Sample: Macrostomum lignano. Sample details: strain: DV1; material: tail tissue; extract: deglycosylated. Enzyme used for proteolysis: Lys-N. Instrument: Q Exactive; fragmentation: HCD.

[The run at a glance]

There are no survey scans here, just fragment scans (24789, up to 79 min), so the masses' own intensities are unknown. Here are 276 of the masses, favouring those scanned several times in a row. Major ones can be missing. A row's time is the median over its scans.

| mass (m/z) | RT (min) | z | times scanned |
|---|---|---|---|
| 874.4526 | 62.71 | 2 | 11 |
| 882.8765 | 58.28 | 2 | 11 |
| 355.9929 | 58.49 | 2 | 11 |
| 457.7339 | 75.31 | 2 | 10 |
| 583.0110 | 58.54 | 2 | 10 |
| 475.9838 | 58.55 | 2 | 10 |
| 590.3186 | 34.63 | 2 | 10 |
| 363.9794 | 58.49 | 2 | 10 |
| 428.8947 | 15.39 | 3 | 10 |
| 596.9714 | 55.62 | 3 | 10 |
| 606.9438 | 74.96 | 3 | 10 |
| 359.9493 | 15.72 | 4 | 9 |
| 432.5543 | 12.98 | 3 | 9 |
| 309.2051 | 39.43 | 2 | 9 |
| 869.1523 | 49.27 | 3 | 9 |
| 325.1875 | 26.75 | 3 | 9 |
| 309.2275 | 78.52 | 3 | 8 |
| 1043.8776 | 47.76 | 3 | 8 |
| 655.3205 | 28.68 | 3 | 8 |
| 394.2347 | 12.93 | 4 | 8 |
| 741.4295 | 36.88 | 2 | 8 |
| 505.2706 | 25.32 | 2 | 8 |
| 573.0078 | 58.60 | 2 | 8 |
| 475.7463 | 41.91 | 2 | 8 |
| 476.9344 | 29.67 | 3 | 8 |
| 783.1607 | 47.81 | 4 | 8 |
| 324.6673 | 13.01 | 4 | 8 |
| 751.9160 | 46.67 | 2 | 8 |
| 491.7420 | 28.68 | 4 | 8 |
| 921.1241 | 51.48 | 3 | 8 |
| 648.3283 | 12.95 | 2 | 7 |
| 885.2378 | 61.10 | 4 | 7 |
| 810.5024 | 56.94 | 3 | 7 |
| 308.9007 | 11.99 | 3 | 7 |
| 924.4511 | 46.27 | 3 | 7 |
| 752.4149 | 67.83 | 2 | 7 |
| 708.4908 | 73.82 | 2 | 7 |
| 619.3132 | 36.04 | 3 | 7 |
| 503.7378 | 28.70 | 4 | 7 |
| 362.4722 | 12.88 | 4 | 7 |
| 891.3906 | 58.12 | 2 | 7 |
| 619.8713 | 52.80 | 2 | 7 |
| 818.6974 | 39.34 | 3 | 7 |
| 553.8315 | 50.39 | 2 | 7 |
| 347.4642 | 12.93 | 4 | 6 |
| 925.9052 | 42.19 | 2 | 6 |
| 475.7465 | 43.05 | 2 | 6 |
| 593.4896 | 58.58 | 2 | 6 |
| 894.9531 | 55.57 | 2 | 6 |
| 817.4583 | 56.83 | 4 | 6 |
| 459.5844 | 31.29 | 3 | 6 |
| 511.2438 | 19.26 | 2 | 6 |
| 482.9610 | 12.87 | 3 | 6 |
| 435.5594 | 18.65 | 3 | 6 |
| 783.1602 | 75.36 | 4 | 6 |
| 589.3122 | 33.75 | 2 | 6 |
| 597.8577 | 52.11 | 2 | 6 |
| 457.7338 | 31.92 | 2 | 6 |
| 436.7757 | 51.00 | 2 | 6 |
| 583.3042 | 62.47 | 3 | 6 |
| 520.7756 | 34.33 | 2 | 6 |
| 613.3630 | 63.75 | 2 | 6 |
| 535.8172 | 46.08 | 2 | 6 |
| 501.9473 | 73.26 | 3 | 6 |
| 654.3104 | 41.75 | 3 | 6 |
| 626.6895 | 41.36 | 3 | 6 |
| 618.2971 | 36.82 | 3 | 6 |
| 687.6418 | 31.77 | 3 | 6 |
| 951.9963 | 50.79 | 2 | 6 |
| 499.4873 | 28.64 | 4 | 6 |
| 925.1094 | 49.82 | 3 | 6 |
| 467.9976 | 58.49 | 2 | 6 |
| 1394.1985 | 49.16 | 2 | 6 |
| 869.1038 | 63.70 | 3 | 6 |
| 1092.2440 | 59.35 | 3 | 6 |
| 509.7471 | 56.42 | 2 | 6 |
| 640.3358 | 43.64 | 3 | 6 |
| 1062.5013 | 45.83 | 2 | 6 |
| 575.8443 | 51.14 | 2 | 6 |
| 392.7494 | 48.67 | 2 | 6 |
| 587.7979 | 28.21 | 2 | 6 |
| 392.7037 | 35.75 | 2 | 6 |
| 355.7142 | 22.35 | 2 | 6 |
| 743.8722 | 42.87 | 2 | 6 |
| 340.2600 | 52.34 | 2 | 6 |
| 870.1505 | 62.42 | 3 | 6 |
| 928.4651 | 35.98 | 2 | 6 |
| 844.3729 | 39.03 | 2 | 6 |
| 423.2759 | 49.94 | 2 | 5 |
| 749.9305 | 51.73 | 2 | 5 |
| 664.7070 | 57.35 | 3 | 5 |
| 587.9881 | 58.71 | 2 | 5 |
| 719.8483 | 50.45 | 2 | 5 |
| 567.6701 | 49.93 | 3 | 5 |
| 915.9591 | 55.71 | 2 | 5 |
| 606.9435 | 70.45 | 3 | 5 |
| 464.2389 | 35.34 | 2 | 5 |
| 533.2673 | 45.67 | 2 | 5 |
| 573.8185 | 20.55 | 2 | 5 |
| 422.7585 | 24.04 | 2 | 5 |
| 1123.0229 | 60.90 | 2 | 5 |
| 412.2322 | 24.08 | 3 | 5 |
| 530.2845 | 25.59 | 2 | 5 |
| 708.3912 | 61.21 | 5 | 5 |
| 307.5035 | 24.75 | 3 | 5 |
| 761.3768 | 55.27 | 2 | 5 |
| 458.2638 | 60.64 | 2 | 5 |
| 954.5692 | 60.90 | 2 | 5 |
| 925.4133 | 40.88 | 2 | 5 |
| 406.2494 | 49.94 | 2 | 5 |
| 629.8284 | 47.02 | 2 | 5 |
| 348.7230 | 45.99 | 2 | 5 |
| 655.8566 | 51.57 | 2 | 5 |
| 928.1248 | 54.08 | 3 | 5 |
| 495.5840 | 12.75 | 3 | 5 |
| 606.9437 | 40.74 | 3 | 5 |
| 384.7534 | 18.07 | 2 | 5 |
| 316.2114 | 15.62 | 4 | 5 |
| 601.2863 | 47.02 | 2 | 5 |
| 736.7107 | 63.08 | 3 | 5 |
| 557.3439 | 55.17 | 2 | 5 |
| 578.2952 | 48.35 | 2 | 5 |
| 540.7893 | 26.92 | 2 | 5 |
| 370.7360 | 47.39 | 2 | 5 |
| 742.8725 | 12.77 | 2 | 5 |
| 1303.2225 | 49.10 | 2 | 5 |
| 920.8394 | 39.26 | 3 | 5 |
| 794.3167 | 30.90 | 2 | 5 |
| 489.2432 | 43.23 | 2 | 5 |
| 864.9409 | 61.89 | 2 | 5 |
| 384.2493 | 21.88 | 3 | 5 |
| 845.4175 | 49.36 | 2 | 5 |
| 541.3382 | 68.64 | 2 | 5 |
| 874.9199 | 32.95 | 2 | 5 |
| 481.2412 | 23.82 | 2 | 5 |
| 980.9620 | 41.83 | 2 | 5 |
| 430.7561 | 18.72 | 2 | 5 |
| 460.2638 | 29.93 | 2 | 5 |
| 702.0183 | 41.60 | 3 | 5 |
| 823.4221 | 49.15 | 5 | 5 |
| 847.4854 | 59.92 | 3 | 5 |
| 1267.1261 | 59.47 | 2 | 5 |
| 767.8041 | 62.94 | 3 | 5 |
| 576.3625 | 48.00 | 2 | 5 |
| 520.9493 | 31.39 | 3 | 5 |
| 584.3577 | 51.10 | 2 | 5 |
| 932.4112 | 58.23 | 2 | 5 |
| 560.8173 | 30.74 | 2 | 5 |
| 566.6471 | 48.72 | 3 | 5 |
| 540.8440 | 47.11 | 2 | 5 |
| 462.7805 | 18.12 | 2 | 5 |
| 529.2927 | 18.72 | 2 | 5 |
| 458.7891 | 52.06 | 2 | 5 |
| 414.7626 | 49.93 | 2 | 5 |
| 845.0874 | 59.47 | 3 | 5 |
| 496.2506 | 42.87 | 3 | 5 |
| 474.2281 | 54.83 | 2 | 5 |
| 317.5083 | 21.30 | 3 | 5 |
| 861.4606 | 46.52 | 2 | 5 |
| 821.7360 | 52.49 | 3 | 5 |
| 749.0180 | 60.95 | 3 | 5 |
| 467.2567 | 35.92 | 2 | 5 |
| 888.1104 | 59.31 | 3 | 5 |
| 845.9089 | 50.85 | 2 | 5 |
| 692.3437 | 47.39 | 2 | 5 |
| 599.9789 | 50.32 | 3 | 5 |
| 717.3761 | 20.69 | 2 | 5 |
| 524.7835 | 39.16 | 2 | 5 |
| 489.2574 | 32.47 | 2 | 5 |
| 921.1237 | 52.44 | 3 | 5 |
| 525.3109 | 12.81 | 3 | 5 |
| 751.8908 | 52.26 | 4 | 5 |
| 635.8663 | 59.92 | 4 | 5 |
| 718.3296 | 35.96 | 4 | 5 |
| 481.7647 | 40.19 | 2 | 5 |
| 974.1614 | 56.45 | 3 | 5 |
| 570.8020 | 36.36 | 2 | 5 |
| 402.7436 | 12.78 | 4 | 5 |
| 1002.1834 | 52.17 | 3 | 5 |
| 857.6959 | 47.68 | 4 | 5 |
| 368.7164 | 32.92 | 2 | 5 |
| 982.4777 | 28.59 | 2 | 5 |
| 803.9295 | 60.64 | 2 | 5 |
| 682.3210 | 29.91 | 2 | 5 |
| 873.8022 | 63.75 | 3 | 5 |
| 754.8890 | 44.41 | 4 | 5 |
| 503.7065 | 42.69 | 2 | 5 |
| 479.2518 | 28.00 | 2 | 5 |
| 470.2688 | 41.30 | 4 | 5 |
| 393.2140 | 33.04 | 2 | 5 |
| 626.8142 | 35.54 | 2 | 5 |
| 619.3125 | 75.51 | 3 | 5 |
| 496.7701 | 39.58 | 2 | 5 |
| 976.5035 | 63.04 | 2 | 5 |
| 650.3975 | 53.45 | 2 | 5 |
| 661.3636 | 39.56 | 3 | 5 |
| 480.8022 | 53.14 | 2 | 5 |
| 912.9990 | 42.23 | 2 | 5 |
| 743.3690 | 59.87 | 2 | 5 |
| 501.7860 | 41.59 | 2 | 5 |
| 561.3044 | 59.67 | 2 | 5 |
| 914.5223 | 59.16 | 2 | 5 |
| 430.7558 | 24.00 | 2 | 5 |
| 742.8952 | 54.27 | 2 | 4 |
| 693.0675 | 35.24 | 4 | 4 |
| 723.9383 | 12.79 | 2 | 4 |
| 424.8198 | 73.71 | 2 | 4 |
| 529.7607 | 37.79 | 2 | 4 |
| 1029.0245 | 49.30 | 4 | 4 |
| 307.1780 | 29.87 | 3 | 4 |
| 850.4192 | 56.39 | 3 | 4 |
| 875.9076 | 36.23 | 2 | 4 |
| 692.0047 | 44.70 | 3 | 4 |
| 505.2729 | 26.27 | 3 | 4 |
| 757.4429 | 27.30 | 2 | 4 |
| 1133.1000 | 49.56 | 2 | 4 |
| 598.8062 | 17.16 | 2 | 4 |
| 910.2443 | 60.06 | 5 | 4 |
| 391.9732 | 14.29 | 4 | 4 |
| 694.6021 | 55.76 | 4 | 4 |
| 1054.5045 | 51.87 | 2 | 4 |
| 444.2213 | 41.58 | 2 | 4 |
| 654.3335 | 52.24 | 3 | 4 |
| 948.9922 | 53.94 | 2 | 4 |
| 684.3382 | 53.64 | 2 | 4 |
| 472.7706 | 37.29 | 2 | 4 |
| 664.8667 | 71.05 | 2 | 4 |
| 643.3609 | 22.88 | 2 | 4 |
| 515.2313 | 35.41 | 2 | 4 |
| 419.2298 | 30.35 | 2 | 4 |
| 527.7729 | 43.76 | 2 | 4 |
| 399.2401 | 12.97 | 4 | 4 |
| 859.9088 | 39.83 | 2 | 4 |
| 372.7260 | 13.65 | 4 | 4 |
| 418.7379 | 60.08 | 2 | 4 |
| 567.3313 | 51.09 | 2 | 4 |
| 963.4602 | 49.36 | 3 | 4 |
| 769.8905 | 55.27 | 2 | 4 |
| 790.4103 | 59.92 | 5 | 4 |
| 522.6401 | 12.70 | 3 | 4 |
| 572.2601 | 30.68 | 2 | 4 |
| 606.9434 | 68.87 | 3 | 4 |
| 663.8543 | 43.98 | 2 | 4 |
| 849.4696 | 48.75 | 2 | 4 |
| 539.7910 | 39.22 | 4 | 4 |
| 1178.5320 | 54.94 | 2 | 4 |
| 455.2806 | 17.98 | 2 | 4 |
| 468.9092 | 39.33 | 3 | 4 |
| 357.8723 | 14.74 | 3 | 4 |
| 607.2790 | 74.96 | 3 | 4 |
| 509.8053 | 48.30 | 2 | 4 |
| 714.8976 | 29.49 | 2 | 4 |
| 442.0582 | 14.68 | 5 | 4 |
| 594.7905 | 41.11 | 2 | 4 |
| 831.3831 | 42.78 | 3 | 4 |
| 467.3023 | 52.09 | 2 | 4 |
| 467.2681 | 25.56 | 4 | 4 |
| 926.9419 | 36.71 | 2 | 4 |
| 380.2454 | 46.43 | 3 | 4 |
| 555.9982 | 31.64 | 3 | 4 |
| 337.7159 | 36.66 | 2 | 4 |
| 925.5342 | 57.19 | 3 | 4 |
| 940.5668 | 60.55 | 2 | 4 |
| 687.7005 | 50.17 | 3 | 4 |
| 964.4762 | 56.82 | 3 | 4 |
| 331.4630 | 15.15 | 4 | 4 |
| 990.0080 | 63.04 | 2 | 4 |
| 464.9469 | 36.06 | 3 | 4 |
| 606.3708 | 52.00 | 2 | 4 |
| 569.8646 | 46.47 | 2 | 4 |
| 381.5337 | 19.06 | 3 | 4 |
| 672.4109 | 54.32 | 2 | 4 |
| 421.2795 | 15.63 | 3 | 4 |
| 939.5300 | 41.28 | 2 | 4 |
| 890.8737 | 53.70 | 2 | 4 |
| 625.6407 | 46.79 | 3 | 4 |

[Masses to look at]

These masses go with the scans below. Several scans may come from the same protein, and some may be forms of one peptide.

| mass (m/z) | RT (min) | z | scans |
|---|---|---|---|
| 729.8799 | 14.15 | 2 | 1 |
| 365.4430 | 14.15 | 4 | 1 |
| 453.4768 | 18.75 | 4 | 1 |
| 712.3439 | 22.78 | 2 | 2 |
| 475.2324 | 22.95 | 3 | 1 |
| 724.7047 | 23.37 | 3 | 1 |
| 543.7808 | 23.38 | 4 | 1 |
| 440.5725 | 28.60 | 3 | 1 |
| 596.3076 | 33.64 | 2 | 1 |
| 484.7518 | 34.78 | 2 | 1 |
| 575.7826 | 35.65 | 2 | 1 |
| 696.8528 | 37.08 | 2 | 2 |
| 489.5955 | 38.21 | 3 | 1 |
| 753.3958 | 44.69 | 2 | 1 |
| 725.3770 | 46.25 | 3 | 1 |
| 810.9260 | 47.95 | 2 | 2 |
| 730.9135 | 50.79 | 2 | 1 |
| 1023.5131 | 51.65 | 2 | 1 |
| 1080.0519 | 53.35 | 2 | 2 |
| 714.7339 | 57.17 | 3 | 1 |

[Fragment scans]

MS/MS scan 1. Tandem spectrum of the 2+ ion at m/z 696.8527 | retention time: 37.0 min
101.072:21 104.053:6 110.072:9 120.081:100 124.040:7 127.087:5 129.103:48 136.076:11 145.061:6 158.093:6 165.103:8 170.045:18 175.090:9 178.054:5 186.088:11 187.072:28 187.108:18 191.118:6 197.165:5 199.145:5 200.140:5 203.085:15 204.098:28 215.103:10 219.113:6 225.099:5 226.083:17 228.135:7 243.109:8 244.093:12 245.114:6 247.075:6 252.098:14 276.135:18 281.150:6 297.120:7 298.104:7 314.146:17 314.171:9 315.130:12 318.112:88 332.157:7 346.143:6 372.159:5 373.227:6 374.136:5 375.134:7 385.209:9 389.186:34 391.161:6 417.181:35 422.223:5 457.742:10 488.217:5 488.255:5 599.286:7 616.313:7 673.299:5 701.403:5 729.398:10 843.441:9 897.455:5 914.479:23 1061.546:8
Top hit: KIMENINAFQNA
How sure: 99%
Source protein: Calponin-homology (CH) domain-containing protein (A0A1I8FUG4)
What each peak is: F immonium at 120.081, y2-NH3 at 187.072, y2 at 204.098, b8 at 914.479, Q immonium at 101.072, y3-H2O at 314.146, y3-NH3 at 315.130, y2-H2O at 186.088, b8++ at 457.742, b6 at 729.398, b7 at 843.441, b9 at 1061.546, y3 at 332.157, int. MEN at 375.134, b5-NH3 at 599.286, b5 at 616.313, b3 at 373.227, M immonium at 104.053, b7++ at 422.223, b8-NH3 at 897.455, int. IMEN at 488.217, a6 at 701.403

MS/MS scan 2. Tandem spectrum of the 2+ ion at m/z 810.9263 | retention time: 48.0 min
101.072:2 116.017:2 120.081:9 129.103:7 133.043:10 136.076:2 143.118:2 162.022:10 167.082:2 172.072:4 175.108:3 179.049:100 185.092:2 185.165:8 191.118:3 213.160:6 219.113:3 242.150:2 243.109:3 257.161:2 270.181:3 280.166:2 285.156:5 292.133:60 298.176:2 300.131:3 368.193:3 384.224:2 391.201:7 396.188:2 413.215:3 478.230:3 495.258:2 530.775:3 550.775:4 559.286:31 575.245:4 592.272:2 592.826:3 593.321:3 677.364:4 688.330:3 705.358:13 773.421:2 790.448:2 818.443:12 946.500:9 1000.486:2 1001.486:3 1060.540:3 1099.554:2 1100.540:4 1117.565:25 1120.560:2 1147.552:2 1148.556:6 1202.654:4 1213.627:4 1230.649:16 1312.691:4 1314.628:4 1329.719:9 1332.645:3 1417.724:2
Top hit: KGYENILQNGIVLC(+57.02)
How sure: 99%
Source protein: Calponin-homology (CH) domain-containing protein (A0A1I8FUG4)
What each peak is: y1 at 179.049, y2 at 292.133, b10++ at 559.286, b10 at 1117.565, b11 at 1230.649, b6 at 705.358, b7 at 818.443, C(cam) immonium at 133.043, b8 at 946.500, b12 at 1329.719, int. IV-CO at 185.165, y3 at 391.201, int. IV at 213.160, int. NGI at 285.156, b11-NH3 at 1213.627, a11 at 1202.654, a6 at 677.364, b10-NH3 at 1100.540, b10-NH3++ at 550.775, int. NG at 172.072, b5-NH3 at 575.245, b12-NH3 at 1312.691, int. QNG at 300.131, b6-NH3 at 688.330, b9++ at 530.775, int. GIV at 270.181, b4 at 478.230, b9 at 1060.540, int. QN at 243.109, int. LQNG at 413.215, Q immonium at 101.072, int. LQ at 242.150, Y immonium at 136.076, b5 at 592.272, int. NGIV at 384.224, b10-H2O at 1099.554, a7 at 790.448, y12-H2O at 1417.724

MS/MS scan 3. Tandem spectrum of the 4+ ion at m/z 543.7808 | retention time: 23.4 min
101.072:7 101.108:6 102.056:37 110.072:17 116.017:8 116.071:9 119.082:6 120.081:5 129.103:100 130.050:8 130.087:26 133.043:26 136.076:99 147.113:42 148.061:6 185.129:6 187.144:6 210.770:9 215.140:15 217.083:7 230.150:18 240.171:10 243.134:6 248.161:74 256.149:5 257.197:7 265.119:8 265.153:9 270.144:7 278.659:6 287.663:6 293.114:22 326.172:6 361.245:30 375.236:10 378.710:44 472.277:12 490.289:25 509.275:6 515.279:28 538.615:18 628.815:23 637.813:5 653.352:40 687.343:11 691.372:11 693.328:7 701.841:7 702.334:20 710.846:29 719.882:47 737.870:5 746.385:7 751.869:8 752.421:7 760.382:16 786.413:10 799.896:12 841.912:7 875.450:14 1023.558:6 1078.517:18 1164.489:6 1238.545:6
Top hit: KKSETC(+57.02)GGVRSTEVYEITK
How sure: 99%
Source protein: WSC domain-containing protein (A0A1I8FYT3)
What each peak is: b2++ at 129.103, Y immonium at 136.076, y2 at 248.161, y13++ at 719.882, y1 at 147.113, y5 at 653.352, E immonium at 102.056, y3 at 361.245, b13++ at 710.846, y1-NH3 at 130.087, C(cam) immonium at 133.043, y4 at 490.289, int. YE at 293.114, b13-NH3++ at 702.334, y2-H2O at 230.150, b14++ at 760.382, int. IT at 215.140, y4-H2O at 472.277, y14++ at 799.896, y12++ at 691.372, b2-NH3 at 240.171, y2-NH3++ at 116.071, b14-NH3++ at 751.869, int. YE-CO at 265.119, int. SE at 217.083, b2 at 257.197, b15++ at 841.912, b13-H2O++ at 701.841, y6 at 752.421, int. EI at 243.134, int. IT-CO at 187.144, a1 at 101.108, b5-H2O++ at 278.659, b5++ at 287.663, b12-NH3++ at 637.813

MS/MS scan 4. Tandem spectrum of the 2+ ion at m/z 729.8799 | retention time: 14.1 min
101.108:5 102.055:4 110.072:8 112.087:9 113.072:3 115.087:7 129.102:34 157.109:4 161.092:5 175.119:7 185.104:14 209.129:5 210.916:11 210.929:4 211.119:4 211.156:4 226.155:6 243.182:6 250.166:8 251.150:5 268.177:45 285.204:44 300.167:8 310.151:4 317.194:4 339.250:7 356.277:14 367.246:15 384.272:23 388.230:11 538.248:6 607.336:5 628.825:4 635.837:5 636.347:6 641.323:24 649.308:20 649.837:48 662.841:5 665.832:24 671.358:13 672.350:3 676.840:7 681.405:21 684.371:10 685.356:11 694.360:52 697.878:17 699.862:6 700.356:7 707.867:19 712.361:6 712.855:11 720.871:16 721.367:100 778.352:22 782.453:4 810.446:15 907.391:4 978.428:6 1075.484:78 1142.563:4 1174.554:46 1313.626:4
Top hit: KRVPAEEC(+57.02)TARAA
How sure: 99%
Source protein: peptidylprolyl isomerase (A0A1I8HDY4)
What each peak is: precursor-NH3++ at 721.367, y10 at 1075.484, b11++ at 649.837, y11 at 1174.554, b2-NH3 at 268.177, b2 at 285.204, b11-NH3++ at 641.323, y12++ at 665.832, b3 at 384.272, y7 at 778.352, b6 at 681.405, y6 at 649.308, precursor-H2O++ at 720.871, b3-NH3 at 367.246, b7 at 810.446, a3 at 356.277, b12++ at 685.356, y4 at 388.230, R-NH3 immonium at 112.087, y3-NH3 at 300.167, b12-NH3++ at 676.840, y9 at 978.428, y10++ at 538.248, a1 at 101.108, y2 at 161.092, y12-NH3 at 1313.626, E immonium at 102.055, y3 at 317.194, b10 at 1142.563, y8 at 907.391, a7 at 782.453

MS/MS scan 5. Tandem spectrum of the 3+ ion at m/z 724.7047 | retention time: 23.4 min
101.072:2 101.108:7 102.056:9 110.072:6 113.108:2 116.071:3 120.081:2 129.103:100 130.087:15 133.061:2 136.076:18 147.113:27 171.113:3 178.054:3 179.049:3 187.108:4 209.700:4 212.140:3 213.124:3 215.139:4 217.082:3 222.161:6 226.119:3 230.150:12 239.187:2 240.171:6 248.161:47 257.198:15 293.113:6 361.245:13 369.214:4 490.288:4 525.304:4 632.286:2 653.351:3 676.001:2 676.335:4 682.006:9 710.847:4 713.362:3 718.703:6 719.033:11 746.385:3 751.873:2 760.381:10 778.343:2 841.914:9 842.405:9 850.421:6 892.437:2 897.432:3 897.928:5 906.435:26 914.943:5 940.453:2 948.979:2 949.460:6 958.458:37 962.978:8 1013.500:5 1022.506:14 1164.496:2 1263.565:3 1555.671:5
Same neutral mass as scan 3, at another charge and at about the same time. Recurring here: that scan's b13++, b14++, b15++, y1, y2, y3, y4 and y5.
Top hit: KKSETC(+57.02)GGVRSTEVYEITK
How sure: 99%
Source protein: WSC domain-containing protein (A0A1I8FYT3)
What each peak is: b2++ at 129.103, y2 at 248.161, y17++ at 958.458, y1 at 147.113, b16++ at 906.435, Y immonium at 136.076, y1-NH3 at 130.087, b2 at 257.198, y18++ at 1022.506, y3 at 361.245, y2-H2O at 230.150, precursor-NH3+++ at 719.033, b14++ at 760.381, y18+++ at 682.006, b15++ at 841.914, E immonium at 102.056, b17++ at 962.978, a1 at 101.108, int. YE at 293.113, y15++ at 850.421, b2-NH3 at 240.171, precursor-H2O+++ at 718.703, y17-H2O++ at 949.460, y16++ at 914.943, b16-NH3++ at 897.928, b18++ at 1013.500, b13++ at 710.847, y4 at 490.288, int. IT at 215.139, y5 at 653.351, int. SE at 217.082, y2-NH3++ at 116.071, b16-H2O++ at 897.432, b2-H2O at 239.187, b14-NH3++ at 751.873

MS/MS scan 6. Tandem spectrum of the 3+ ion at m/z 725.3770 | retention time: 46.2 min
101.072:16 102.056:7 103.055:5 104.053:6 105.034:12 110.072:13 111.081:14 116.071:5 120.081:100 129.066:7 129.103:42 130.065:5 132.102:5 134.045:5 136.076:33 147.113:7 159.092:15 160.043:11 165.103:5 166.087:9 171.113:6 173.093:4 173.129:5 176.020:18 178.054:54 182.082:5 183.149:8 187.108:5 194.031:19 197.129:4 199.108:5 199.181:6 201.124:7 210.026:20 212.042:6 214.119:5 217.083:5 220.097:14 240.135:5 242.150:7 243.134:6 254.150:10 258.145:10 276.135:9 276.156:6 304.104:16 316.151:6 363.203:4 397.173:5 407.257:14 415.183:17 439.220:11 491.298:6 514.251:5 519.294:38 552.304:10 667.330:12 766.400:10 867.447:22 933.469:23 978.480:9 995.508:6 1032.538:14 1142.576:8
Top hit: KAYGVPTTDVFQTVDLYEK
How sure: 99%
Source protein: Calponin-homology (CH) domain-containing protein (A0A1I8FUG4)
What each peak is: F immonium at 120.081, y1-H2O at 129.103, b5 at 519.294, Y immonium at 136.076, b9 at 933.469, y7 at 867.447, int. PTTD at 415.183, Q immonium at 101.072, b10 at 1032.538, y5 at 667.330, y3 at 439.220, y6 at 766.400, int. GVP at 254.150, y2-H2O at 258.145, y4 at 552.304, y8-NH3 at 978.480, int. FQ at 276.135, y9 at 1142.576, y1 at 147.113, E immonium at 102.056, int. TV at 201.124, y8 at 995.508, y2 at 276.156, int. PT-CO at 171.113, int. TDV at 316.151, a5 at 491.298, int. TV-CO at 173.129, int. PTTDV at 514.251, int. PT at 199.108, int. TD at 217.083, int. VP at 197.129, b3 at 363.203

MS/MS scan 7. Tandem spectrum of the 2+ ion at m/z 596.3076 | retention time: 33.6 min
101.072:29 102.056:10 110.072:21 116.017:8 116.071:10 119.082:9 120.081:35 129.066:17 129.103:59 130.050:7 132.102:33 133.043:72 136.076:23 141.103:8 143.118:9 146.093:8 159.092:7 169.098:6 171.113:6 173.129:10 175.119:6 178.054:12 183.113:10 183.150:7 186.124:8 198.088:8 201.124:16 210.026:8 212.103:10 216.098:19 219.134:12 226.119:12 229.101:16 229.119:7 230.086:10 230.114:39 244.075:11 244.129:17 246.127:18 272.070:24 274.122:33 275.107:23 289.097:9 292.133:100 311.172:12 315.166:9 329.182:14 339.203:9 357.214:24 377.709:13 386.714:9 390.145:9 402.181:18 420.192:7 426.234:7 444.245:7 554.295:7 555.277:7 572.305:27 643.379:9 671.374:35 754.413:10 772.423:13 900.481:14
Top hit: KDISQVTQC(+57.02)L
How sure: 99%
Source protein: Calponin-homology (CH) domain-containing protein (A0A1I8FUG4)
What each peak is: y2 at 292.133, C(cam) immonium at 133.043, b6 at 671.374, y1 at 132.102, y2-H2O at 274.122, Q immonium at 101.072, b5 at 572.305, b3 at 357.214, y3-H2O at 402.181, b2 at 244.129, b8 at 900.481, int. ISQ at 329.182, b7-H2O++ at 377.709, b7 at 772.423, b2-H2O at 226.119, int. ISQ-H2O at 311.172, b7-H2O at 754.413, int. SQV at 315.166, a6 at 643.379, int. TQC(+57.02) at 390.145, b3-H2O at 339.203, b7++ at 386.714, b5-NH3 at 555.277, b4 at 444.245, y3 at 420.192, b5-H2O at 554.295, b4-H2O at 426.234

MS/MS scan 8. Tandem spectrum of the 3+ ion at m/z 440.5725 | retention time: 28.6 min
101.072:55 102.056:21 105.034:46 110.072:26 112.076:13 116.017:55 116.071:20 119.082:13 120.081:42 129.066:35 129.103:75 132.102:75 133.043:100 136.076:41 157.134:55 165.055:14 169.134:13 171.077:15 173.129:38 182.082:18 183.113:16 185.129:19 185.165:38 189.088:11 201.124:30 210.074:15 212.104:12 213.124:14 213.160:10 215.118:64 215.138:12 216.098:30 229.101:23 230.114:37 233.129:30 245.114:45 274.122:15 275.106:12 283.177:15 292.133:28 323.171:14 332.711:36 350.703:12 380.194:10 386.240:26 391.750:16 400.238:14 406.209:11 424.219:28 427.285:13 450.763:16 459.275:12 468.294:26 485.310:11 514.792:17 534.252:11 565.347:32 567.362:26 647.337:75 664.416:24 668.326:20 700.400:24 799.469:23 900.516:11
Compared with scan 7, this peptide measures about 128.10 Da heavier. Recurring here: scan 7's y1 and y2. Moved by the same mass, divided by the ion's charge: scan 7's b3 to 485.310 (b4 here), b5 to 700.400 (b6 here), b6 to 799.469 (b7 here), b7 to 900.516 (b8 here), b7++ to 450.763 (b8++ here).
Top hit: KKDISQVTQC(+57.02)L
How sure: 99%
Source protein: Calponin-homology (CH) domain-containing protein (A0A1I8FUG4)
What each peak is: C(cam) immonium at 133.043, y1 at 132.102, b2++ at 129.103, Q immonium at 101.072, y2 at 292.133, b6 at 700.400, b7 at 799.469, b9++ at 514.792, b8++ at 450.763, y2-H2O at 274.122, b7++ at 400.238, b6++ at 350.703, b4 at 485.310, b8 at 900.516

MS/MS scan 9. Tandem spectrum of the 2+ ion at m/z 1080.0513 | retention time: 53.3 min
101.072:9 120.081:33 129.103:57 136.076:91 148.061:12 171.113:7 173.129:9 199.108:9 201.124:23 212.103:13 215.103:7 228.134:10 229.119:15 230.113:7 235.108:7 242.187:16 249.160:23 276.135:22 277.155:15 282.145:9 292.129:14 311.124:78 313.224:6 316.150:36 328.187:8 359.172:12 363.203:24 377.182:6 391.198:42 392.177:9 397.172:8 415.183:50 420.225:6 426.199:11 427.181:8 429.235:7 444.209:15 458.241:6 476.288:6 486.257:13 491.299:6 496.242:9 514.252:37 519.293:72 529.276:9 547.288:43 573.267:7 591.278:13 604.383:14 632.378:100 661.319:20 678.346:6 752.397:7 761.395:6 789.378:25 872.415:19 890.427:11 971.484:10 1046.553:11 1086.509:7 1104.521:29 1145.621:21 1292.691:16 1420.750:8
Top hit: IKAYGVPTTDVFQTVDLYE
How sure: 99%
Source protein: Calponin-homology (CH) domain-containing protein (A0A1I8FUG4)
What each peak is: b6 at 632.378, Y immonium at 136.076, y2 at 311.124, int. PTTD at 415.183, int. AYGV at 391.198, int. PTTDV at 514.252, int. TDV at 316.150, F immonium at 120.081, int. KAY at 363.203, b11 at 1145.621, int. PTTDVF at 661.319, b2 at 242.187, b12 at 1292.691, int. QTVD at 444.209, int. AYG at 292.129, a6 at 604.383, y1 at 148.061, int. FQT-H2O at 359.172, b10 at 1046.553, Q immonium at 101.072, int. VDL at 328.187, b13 at 1420.750, int. TVDL at 429.235, b14-H2O++ at 752.397, int. KAYG at 420.225, b3 at 313.224, int. FQT at 377.182, b4 at 476.288, b14++ at 761.395

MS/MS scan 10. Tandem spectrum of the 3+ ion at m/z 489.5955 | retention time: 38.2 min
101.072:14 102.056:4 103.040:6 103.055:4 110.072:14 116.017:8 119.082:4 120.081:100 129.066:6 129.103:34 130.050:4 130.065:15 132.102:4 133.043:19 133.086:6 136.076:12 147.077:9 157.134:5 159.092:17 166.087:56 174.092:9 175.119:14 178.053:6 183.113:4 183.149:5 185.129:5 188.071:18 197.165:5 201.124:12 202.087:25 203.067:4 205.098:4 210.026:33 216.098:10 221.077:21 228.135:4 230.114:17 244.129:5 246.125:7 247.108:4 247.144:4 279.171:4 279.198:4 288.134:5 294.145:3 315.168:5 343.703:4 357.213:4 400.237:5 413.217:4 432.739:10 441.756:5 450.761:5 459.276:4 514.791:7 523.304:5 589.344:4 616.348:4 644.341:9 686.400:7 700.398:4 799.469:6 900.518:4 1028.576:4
Against scan 8, this peptide measures about 147.07 Da heavier. The peaks in common include scan 8's b2++, b6, b7, b7++, b8, b8++ and b9++. Moved by the same mass: scan 8's y1 to 279.171 (y2 here).
Top hit: KKDISQVTQC(+57.02)LF
How sure: 99%
Source protein: Calponin-homology (CH) domain-containing protein (A0A1I8FUG4)
What each peak is: F immonium at 120.081, y1 at 166.087, b2++ at 129.103, C(cam) immonium at 133.043, Q immonium at 101.072, b9++ at 514.791, b7 at 799.469, b8++ at 450.761, b8-H2O++ at 441.756, int. SQV at 315.168, b7++ at 400.237, int. KDI at 357.213, b6 at 700.398, b9 at 1028.576, b8 at 900.518, y2 at 279.171

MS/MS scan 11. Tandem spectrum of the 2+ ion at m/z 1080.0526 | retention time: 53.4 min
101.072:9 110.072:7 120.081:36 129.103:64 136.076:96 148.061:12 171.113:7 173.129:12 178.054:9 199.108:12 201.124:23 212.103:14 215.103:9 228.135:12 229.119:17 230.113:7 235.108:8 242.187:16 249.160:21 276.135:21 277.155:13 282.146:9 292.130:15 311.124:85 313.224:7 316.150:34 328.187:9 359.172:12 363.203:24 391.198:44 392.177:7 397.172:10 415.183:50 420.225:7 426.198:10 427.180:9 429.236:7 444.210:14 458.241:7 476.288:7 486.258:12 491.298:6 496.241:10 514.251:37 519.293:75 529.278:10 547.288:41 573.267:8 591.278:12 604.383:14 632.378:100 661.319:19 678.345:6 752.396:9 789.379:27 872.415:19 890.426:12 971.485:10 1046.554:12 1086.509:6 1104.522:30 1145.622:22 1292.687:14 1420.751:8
Same precursor as scan 9 and at about the same time. Recurring here: scan 9's b4, b6, b10, b11, b12, b13, y1 and y2.
Top hit: IKAYGVPTTDVFQTVDLYE
How sure: 99%
Source protein: Calponin-homology (CH) domain-containing protein (A0A1I8FUG4)
What each peak is: b6 at 632.378, Y immonium at 136.076, y2 at 311.124, int. PTTD at 415.183, int. AYGV at 391.198, int. PTTDV at 514.251, F immonium at 120.081, int. TDV at 316.150, int. KAY at 363.203, b11 at 1145.622, int. PTTDVF at 661.319, b2 at 242.187, int. AYG at 292.130, int. QTVD at 444.210, a6 at 604.383, b12 at 1292.687, y1 at 148.061, b10 at 1046.554, int. VDL at 328.187, Q immonium at 101.072, b14-H2O++ at 752.396, b13 at 1420.751, b3 at 313.224, int. TVDL at 429.236, int. KAYG at 420.225, b4 at 476.288

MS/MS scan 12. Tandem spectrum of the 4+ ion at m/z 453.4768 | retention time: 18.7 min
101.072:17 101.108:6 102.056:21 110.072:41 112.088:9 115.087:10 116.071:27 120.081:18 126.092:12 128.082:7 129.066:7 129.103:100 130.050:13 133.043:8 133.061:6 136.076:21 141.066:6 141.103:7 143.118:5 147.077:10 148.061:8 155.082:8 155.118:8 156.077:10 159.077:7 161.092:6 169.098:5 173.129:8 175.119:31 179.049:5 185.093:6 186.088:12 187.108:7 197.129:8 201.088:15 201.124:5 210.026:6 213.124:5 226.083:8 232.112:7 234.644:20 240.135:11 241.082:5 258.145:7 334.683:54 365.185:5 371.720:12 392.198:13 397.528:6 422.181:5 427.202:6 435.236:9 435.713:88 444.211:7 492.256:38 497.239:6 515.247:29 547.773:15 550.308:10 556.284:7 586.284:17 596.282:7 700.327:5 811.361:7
Top hit: KEEGAANQLSDAEHRR
How sure: 99%
Source protein: Structural maintenance of chromosomes protein (BOX15_Mlig028690g1, A0A267G3X2)
What each peak is: y7++ at 435.713, y5++ at 334.683, H immonium at 110.072, y8++ at 492.256, y1 at 175.119, b5 at 515.247, E immonium at 102.056, y3++ at 234.644, b6 at 586.284, Q immonium at 101.072, int. AE at 201.088, y9-NH3++ at 547.773, y6++ at 392.198, int. AN at 186.088, b2-H2O at 240.135, R-NH3 immonium at 112.088, int. LS-CO at 173.129, b2 at 258.145, b4 at 444.211, int. GA at 129.066, y9++ at 556.284, b8-NH3 at 811.361, b5-H2O at 497.239, b3-H2O++ at 185.093, a1 at 101.108, y7-NH3++ at 427.202, int. LS at 201.124, b7 at 700.327

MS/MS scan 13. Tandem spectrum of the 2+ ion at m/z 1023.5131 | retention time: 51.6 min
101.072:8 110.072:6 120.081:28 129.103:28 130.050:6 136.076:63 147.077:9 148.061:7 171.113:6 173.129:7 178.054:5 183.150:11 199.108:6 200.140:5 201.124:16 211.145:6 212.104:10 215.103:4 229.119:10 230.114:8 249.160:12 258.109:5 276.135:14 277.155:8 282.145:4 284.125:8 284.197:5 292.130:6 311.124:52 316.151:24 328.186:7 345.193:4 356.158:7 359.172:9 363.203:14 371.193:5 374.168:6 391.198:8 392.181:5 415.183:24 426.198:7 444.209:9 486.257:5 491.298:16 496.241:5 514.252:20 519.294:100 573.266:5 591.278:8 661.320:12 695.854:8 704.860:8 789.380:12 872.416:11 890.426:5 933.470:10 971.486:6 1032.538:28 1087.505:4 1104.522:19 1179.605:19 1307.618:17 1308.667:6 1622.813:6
Relative to scan 9, the neutral mass is about 113.08 Da lighter. The peaks in common include scan 9's y1 and y2. Moved by the same mass: scan 9's b4 to 363.203 (b3 here), b6 to 519.294 (b5 here), b10 to 933.470 (b9 here), b11 to 1032.538 (b10 here), b12 to 1179.605 (b11 here).
Top hit: KAYGVPTTDVFQTVDLYE
How sure: 99%
Source protein: Calponin-homology (CH) domain-containing protein (A0A1I8FUG4)
What each peak is: b5 at 519.294, Y immonium at 136.076, y2 at 311.124, F immonium at 120.081, b10 at 1032.538, int. TDV at 316.151, int. PTTD at 415.183, int. PTTDV at 514.252, b11 at 1179.605, a5 at 491.298, int. TV at 201.124, b3 at 363.203, int. FQ at 276.135, int. LY-CO at 249.160, int. PTTDVF at 661.320, b9 at 933.470, int. DL at 229.119, int. QT-H2O at 212.104, int. QTVD at 444.209, int. AYGV at 391.198, int. QT at 230.114, int. LY at 277.155, b13++ at 704.860, Q immonium at 101.072, b13-H2O++ at 695.854, int. VDL at 328.186, int. TV-CO at 173.129, y1 at 148.061, int. PT-CO at 171.113, b15 at 1622.813, int. AYG at 292.130, y1-H2O at 130.050, int. PT at 199.108, b2 at 200.140, int. DLY at 392.181, b3-H2O at 345.193, int. DV at 215.103

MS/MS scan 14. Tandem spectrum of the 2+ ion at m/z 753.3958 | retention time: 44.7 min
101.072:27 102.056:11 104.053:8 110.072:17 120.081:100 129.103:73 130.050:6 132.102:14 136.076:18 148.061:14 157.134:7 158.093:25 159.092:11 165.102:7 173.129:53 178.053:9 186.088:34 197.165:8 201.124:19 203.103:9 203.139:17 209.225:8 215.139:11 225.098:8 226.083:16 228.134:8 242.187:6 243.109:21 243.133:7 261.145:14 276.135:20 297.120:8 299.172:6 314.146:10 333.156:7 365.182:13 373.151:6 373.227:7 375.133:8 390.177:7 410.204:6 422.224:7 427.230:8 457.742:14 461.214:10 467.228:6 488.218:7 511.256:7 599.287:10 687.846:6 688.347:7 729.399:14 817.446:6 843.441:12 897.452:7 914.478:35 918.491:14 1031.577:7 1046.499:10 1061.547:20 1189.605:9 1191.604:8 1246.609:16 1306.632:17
Against scan 1, this peptide measures about 113.09 Da heavier. The peaks in common include scan 1's b3, b6, b7, b7++, b8, b8++ and b9.
Top hit: KIMENINAFQNAI
How sure: 99%
Source protein: Calponin-homology (CH) domain-containing protein (A0A1I8FUG4)
What each peak is: F immonium at 120.081, b8 at 914.478, Q immonium at 101.072, b9 at 1061.547, y2 at 203.139, y1 at 132.102, b8++ at 457.742, b6 at 729.399, b7 at 843.441, E immonium at 102.056, int. QNA at 314.146, int. NAFQ at 461.214, b5-NH3 at 599.287, b10 at 1189.605, y4-H2O at 427.230, M immonium at 104.053, int. MEN at 375.133, int. IMEN at 488.218, int. FQN at 390.177, b8-NH3 at 897.452, int. NAF at 333.156, b7++ at 422.224, b3 at 373.227, b12++ isotope at 688.347, b2 at 242.187, b12++ at 687.846, y3-H2O at 299.172

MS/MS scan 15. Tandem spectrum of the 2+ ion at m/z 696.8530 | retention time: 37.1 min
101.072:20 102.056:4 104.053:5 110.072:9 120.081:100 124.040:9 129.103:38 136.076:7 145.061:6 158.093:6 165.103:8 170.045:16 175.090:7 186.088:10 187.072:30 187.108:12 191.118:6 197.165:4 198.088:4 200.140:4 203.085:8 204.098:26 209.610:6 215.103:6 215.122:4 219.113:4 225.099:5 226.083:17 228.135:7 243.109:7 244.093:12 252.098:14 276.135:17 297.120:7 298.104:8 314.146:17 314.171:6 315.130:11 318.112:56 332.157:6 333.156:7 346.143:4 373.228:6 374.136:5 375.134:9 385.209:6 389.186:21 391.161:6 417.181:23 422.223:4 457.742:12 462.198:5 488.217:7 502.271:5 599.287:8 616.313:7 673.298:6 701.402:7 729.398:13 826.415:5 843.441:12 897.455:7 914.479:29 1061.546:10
Same precursor as scan 1 and at about the same time. Recurring here: scan 1's b6, b7, b7++, b8, b8++, b9, y2 and y3.
Top hit: KIMENINAFQNA
How sure: 99%
Source protein: Calponin-homology (CH) domain-containing protein (A0A1I8FUG4)
What each peak is: F immonium at 120.081, y2-NH3 at 187.072, b8 at 914.479, y2 at 204.098, Q immonium at 101.072, y3-H2O at 314.146, b6 at 729.398, b8++ at 457.742, b7 at 843.441, y3-NH3 at 315.130, y2-H2O at 186.088, b9 at 1061.546, int. MEN at 375.134, b5-NH3 at 599.287, b5 at 616.313, int. NAF at 333.156, a6 at 701.402, int. IMEN at 488.217, b8-NH3 at 897.455, y3 at 332.157, b3 at 373.228, b7-NH3 at 826.415, M immonium at 104.053, y4-NH3 at 462.198, b4 at 502.271, E immonium at 102.056, b7++ at 422.223

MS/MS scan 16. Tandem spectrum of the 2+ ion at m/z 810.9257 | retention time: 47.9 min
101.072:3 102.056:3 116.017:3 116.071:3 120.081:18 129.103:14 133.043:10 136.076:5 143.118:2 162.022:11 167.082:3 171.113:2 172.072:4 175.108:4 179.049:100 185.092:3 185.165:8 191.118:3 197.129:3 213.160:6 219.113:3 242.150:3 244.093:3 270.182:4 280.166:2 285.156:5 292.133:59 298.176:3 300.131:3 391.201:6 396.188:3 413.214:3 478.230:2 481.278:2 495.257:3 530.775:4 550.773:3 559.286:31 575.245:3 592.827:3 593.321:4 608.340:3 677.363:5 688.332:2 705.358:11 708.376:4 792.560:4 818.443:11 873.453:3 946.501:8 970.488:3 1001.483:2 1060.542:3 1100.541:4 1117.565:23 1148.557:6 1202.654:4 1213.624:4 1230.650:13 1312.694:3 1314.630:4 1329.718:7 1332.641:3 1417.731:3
The same precursor as scan 2 and at about the same time. Recurring here: that scan's b9++, b10, b10++, b11, b12, y1, y2 and y3.
Top hit: KGYENILQNGIVLC(+57.02)
How sure: 99%
Source protein: Calponin-homology (CH) domain-containing protein (A0A1I8FUG4)
What each peak is: y1 at 179.049, y2 at 292.133, b10++ at 559.286, b10 at 1117.565, b11 at 1230.650, b7 at 818.443, b6 at 705.358, C(cam) immonium at 133.043, b8 at 946.501, int. IV-CO at 185.165, b12 at 1329.718, y3 at 391.201, int. IV at 213.160, Y immonium at 136.076, int. NGI at 285.156, a6 at 677.363, b10-NH3 at 1100.541, b11-NH3 at 1213.624, int. GIV at 270.182, b9++ at 530.775, a11 at 1202.654, int. NG at 172.072, b10-NH3++ at 550.773, b5-NH3 at 575.245, Q immonium at 101.072, int. LQNG at 413.214, b9 at 1060.542, int. LQ at 242.150, b12-NH3 at 1312.694, int. QNG at 300.131, E immonium at 102.056, int. EN at 244.093, int. GI-CO at 143.118, b6-NH3 at 688.332, int. GI at 171.113, b4 at 478.230

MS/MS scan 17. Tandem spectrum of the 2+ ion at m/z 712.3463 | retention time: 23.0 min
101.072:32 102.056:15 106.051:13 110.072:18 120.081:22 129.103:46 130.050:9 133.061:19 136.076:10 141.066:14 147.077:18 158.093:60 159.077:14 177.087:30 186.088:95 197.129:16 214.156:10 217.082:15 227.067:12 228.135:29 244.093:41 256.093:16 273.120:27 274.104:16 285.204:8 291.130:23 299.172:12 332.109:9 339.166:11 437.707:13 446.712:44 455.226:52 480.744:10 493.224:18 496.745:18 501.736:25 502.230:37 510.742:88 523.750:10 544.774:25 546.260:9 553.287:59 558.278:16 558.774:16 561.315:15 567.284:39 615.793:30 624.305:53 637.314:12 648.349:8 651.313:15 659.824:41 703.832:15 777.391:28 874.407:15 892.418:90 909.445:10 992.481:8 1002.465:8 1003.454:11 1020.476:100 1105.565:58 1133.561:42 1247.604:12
Top hit: KREFSEDQINAS
How sure: 99%
Source protein: a variant or close relative of Calponin-homology (CH) domain-containing protein (A0A1I8FUG4)
What each peak is: b8 at 1020.476, int. NA at 186.088, b7 at 892.418, b8++ at 510.742, int. NA-CO at 158.093, a9 at 1105.565, b10++ at 624.305, b7++ at 446.712, b9 at 1133.561, b11++ at 659.824, int. DQ at 244.093, b9++ at 567.284, b8-NH3++ at 502.230, Q immonium at 101.072, y2 at 177.087, b10-NH3++ at 615.793, int. IN at 228.135, b6 at 777.391, y3-H2O at 273.120, b8-H2O++ at 501.736, y3 at 291.130, F immonium at 120.081, b9-NH3++ at 558.774, y3-NH3 at 274.104, b9-H2O++ at 558.278, b7-H2O at 874.407, int. SE at 217.082, E immonium at 102.056, precursor-NH3++ at 703.832, b4 at 561.315, b11-NH3++ at 651.313, y2-H2O at 159.077, y1 at 106.051, b7-H2O++ at 437.707, b10 at 1247.604, int. INA at 299.172, b8-NH3 at 1003.454, int. SED at 332.109, a8 at 992.481, b8-H2O at 1002.465, b5 at 648.349, b2 at 285.204

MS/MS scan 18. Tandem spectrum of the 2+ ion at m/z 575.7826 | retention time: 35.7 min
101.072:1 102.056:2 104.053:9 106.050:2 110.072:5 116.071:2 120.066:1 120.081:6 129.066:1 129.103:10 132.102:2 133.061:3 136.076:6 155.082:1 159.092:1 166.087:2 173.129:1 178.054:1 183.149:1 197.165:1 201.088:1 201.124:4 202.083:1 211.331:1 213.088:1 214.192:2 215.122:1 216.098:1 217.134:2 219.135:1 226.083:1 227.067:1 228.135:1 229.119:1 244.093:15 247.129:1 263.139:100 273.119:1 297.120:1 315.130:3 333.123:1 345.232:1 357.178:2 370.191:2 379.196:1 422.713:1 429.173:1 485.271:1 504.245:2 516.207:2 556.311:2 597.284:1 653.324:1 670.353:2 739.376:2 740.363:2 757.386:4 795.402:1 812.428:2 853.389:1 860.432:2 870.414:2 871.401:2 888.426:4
Top hit: KINEANSMPF
How sure: 99%
Source protein: Calponin-homology (CH) domain-containing protein (A0A1I8FUG4)
What each peak is: y2 at 263.139, int. NE at 244.093, M immonium at 104.053, F immonium at 120.081, b7 at 757.386, b8 at 888.426, int. NEA at 315.130, y1 at 166.087, E immonium at 102.056, b7-H2O at 739.376, b8-NH3 at 871.401, b5 at 556.311, b6 at 670.353, b8-H2O at 870.414, b7-H2O++ at 370.191, a8 at 860.432, b7-NH3 at 740.363, int. INE at 357.178, a2 at 214.192, b7++ at 379.196, int. NE-CO at 216.098, b4 at 485.271, int. NSM at 333.123, int. ANS at 273.119, int. NEAN at 429.173, int. NEA-H2O at 297.120, int. NE-H2O at 226.083, int. NS at 202.083, int. IN at 228.135, int. EA at 201.088, b6-NH3 at 653.324

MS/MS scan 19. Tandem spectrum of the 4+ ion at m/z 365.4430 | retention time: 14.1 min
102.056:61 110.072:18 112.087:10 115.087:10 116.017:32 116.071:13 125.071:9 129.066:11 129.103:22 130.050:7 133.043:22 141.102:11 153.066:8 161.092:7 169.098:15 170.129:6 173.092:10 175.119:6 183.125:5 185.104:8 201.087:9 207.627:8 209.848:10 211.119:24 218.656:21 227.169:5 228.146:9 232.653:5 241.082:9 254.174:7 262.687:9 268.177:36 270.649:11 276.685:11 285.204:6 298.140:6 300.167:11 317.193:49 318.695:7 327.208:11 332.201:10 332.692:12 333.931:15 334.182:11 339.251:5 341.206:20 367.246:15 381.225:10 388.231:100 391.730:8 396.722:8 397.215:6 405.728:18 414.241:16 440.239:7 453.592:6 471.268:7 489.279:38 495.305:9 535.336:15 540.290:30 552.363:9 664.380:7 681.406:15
Same neutral mass as scan 4, at another charge and at about the same time. Shared peaks include scan 4's b2, b6, y2, y3 and y4.
Top hit: KRVPAEEC(+57.02)TARAA
How sure: 99%
Source protein: peptidylprolyl isomerase (A0A1I8HDY4)
What each peak is: y4 at 388.231, E immonium at 102.056, y3 at 317.193, y5 at 489.279, b2-NH3 at 268.177, C(cam) immonium at 133.043, b6++ at 341.206, b7++ at 405.728, int. PA at 169.098, b3-NH3 at 367.246, b5-NH3 at 535.336, b6 at 681.406, b6-NH3++ at 332.692, b5++ at 276.685, int. PA-CO at 141.102, y3-NH3 at 300.167, R-NH3 immonium at 112.087, b6-H2O++ at 332.201, int. TA at 173.092, int. AR at 228.146, int. AE at 201.087, b5 at 552.363, b7-H2O++ at 396.722, y5-H2O at 471.268, b6-NH3 at 664.380, y2 at 161.092, int. PAE at 298.140, b7-NH3++ at 397.215, b2 at 285.204, b4-NH3++ at 232.653

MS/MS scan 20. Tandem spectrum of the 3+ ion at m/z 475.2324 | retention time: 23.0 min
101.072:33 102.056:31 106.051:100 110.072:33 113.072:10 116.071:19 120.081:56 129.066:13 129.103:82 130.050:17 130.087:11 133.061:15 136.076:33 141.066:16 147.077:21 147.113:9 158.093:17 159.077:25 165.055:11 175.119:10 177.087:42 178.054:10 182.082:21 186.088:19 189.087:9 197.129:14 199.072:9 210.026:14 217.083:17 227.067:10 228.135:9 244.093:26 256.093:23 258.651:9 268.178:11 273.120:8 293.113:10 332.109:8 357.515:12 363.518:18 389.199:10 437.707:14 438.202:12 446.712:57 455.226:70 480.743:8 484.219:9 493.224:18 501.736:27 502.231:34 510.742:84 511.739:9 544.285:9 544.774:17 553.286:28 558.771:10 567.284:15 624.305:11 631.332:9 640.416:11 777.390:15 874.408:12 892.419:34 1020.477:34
Same neutral mass as scan 17, at another charge and at about the same time. Shared peaks include scan 17's b7, b7++, b8, b8++, b9++, b10++, y1 and y2.
Top hit: KREFSEDQINAS
How sure: 99%
Source protein: a variant or close relative of Calponin-homology (CH) domain-containing protein (A0A1I8FUG4)
What each peak is: y1 at 106.051, b8++ at 510.742, b7++ at 446.712, F immonium at 120.081, y2 at 177.087, b8 at 1020.477, b7 at 892.419, b8-NH3++ at 502.231, Q immonium at 101.072, E immonium at 102.056, b8-H2O++ at 501.736, int. DQ at 244.093, y2-H2O at 159.077, int. NA at 186.088, int. SE at 217.083, int. NA-CO at 158.093, b6 at 777.390, b9++ at 567.284, b7-H2O++ at 437.707, b7-NH3++ at 438.202, b7-H2O at 874.408, b10++ at 624.305, b2-NH3 at 268.178, b6++ at 389.199, b9-NH3++ at 558.771, int. SE-H2O at 199.072, int. IN at 228.135, int. SE-CO at 189.087, b4-NH3 at 544.285, y3-H2O at 273.120, int. SED at 332.109

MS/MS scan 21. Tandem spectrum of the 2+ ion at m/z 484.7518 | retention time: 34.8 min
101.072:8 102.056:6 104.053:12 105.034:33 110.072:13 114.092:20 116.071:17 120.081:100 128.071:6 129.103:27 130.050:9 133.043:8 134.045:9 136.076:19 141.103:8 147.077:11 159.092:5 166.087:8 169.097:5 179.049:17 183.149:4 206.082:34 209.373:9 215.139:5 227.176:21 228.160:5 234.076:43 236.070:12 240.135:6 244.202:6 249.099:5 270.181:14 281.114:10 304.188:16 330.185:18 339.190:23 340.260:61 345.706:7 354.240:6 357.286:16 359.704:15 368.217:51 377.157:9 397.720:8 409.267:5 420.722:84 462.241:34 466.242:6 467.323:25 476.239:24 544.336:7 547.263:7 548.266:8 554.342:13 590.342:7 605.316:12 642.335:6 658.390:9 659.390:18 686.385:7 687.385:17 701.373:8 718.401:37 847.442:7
Top hit: no confident match

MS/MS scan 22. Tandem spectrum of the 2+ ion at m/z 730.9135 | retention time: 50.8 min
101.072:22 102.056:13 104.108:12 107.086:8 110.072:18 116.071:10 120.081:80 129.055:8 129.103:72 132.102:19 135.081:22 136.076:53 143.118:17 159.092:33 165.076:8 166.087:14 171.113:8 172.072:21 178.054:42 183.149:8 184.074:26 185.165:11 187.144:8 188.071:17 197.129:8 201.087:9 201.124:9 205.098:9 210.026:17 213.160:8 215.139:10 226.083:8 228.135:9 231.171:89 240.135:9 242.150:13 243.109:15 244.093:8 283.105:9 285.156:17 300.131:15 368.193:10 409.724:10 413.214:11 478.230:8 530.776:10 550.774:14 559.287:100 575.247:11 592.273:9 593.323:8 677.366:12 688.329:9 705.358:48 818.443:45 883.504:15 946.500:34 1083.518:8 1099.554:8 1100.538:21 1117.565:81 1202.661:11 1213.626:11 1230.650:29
Relative to scan 16, this peptide measures about 160.02 Da lighter. Shared peaks include scan 16's b4, b6, b7, b8, b9++, b10, b10++ and b11. Moved by the same mass: scan 16's y3 to 231.171 (y2 here).
Top hit: KGYENILQNGIVL
How sure: 99%
Source protein: Calponin-homology (CH) domain-containing protein (A0A1I8FUG4)
What each peak is: b10++ at 559.287, y2 at 231.171, b10 at 1117.565, Y immonium at 136.076, b6 at 705.358, b7 at 818.443, b8 at 946.500, b11 at 1230.650, Q immonium at 101.072, b10-NH3 at 1100.538, int. NG at 172.072, y1 at 132.102, int. GI-CO at 143.118, int. NGI at 285.156, int. QN at 243.109, int. QNG at 300.131, b10-NH3++ at 550.774, int. LQ at 242.150, E immonium at 102.056, a6 at 677.366, int. LQNG at 413.214, b11-NH3 at 1213.626, b5-NH3 at 575.247, a11 at 1202.661, b7++ at 409.724, b9++ at 530.776, int. NI at 228.135, b5 at 592.273, b6-NH3 at 688.329, b10-H2O at 1099.554, int. EN-H2O at 226.083, y2-H2O at 213.160, int. GI at 171.113, int. EN at 244.093, b4 at 478.230

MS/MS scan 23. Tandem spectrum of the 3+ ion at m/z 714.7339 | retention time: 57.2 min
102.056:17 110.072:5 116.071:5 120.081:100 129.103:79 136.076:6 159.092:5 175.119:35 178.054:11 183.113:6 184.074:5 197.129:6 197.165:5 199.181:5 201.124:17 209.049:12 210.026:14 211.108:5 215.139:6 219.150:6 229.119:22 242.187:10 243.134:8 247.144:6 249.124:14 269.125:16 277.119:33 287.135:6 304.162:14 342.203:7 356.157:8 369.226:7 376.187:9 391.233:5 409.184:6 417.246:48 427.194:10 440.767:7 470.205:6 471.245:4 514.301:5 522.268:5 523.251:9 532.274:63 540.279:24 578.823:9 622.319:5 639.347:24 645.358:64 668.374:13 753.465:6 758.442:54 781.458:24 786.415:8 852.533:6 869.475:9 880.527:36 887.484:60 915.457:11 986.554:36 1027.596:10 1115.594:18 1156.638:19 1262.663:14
Top hit: KIPGNSALVFEVELLDIER
How sure: 99%
Source protein: peptidylprolyl isomerase (A0A1I8HDY4)
What each peak is: F immonium at 120.081, y5 at 645.358, y4 at 532.274, y7 at 887.484, y6 at 758.442, y3 at 417.246, y8 at 986.554, b9 at 880.527, y1 at 175.119, int. FE at 277.119, int. PGNSAL at 540.279, b8 at 781.458, int. EV at 229.119, b11 at 1156.638, y9 at 1115.594, E immonium at 102.056, int. EV-CO at 201.124, int. PGN at 269.125, y2 at 304.162, y10 at 1262.663, int. FE-CO at 249.124, b7 at 668.374, b10 at 1027.596, int. PGNSA at 427.194, b2 at 242.187, int. VFE at 376.187, y7-H2O at 869.475, b11++ at 578.823, int. PGNS at 356.157, int. EL at 243.134, int. VEL at 342.203, b9++ at 440.767, b5-NH3++ at 247.144, a8 at 753.465, y2-NH3 at 287.135, int. EL-CO at 215.139, a9 at 852.533, b8++ at 391.233, b10++ at 514.301, int. EV-H2O at 211.108, int. EVEL at 471.245

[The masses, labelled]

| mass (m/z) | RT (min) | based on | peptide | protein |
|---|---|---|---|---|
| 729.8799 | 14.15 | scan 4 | KRVPAEEC(+57.02)TARAA | peptidylprolyl isomerase (A0A1I8HDY4) |
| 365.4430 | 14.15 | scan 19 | KRVPAEEC(+57.02)TARAA | peptidylprolyl isomerase (A0A1I8HDY4) |
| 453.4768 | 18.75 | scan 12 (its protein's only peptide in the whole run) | KEEGAANQLSDAEHRR | Structural maintenance of chromosomes protein (A0A267G3X2) (rests on one peptide) |
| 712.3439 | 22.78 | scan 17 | KREFSEDQINAS | a variant or close relative of Calponin-homology (CH) domain-containing protein (A0A1I8FUG4) |
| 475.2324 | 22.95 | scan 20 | KREFSEDQINAS | a variant or close relative of Calponin-homology (CH) domain-containing protein (A0A1I8FUG4) |
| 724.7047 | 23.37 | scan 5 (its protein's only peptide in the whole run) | KKSETC(+57.02)GGVRSTEVYEITK | WSC domain-containing protein (A0A1I8FYT3) (rests on one peptide) |
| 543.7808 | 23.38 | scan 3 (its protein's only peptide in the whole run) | KKSETC(+57.02)GGVRSTEVYEITK | WSC domain-containing protein (A0A1I8FYT3) (rests on one peptide) |
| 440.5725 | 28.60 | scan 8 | KKDISQVTQC(+57.02)L | Calponin-homology (CH) domain-containing protein (A0A1I8FUG4) |
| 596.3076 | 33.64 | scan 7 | KDISQVTQC(+57.02)L | Calponin-homology (CH) domain-containing protein (A0A1I8FUG4) |
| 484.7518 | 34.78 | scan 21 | unassigned | - |
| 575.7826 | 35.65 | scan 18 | KINEANSMPF | Calponin-homology (CH) domain-containing protein (A0A1I8FUG4) |
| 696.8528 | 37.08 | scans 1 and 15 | KIMENINAFQNA | Calponin-homology (CH) domain-containing protein (A0A1I8FUG4) |
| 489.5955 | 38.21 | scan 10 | KKDISQVTQC(+57.02)LF | Calponin-homology (CH) domain-containing protein (A0A1I8FUG4) |
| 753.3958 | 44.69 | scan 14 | KIMENINAFQNAI | Calponin-homology (CH) domain-containing protein (A0A1I8FUG4) |
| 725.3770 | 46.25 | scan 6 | KAYGVPTTDVFQTVDLYEK | Calponin-homology (CH) domain-containing protein (A0A1I8FUG4) |
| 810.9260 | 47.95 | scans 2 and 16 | KGYENILQNGIVLC(+57.02) | Calponin-homology (CH) domain-containing protein (A0A1I8FUG4) |
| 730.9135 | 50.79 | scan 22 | KGYENILQNGIVL | Calponin-homology (CH) domain-containing protein (A0A1I8FUG4) |
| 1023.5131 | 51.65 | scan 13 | KAYGVPTTDVFQTVDLYE | Calponin-homology (CH) domain-containing protein (A0A1I8FUG4) |
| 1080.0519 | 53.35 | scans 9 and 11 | IKAYGVPTTDVFQTVDLYE | Calponin-homology (CH) domain-containing protein (A0A1I8FUG4) |
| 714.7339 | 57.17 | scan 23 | KIPGNSALVFEVELLDIER | peptidylprolyl isomerase (A0A1I8HDY4) |

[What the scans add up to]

- Scans 1, 2, 6, 7, 8, 9, 10, 11, 13, 14, 15, 16, 17, 18, 20 and 22: 12 peptides of Calponin-homology (CH) domain-containing protein (A0A1I8FUG4) or of its close relatives.
- Scans 4, 19 and 23: 2 peptides of peptidylprolyl isomerase (A0A1I8HDY4). These scans cover residues 50-62 and 136-154 of its 168 residues.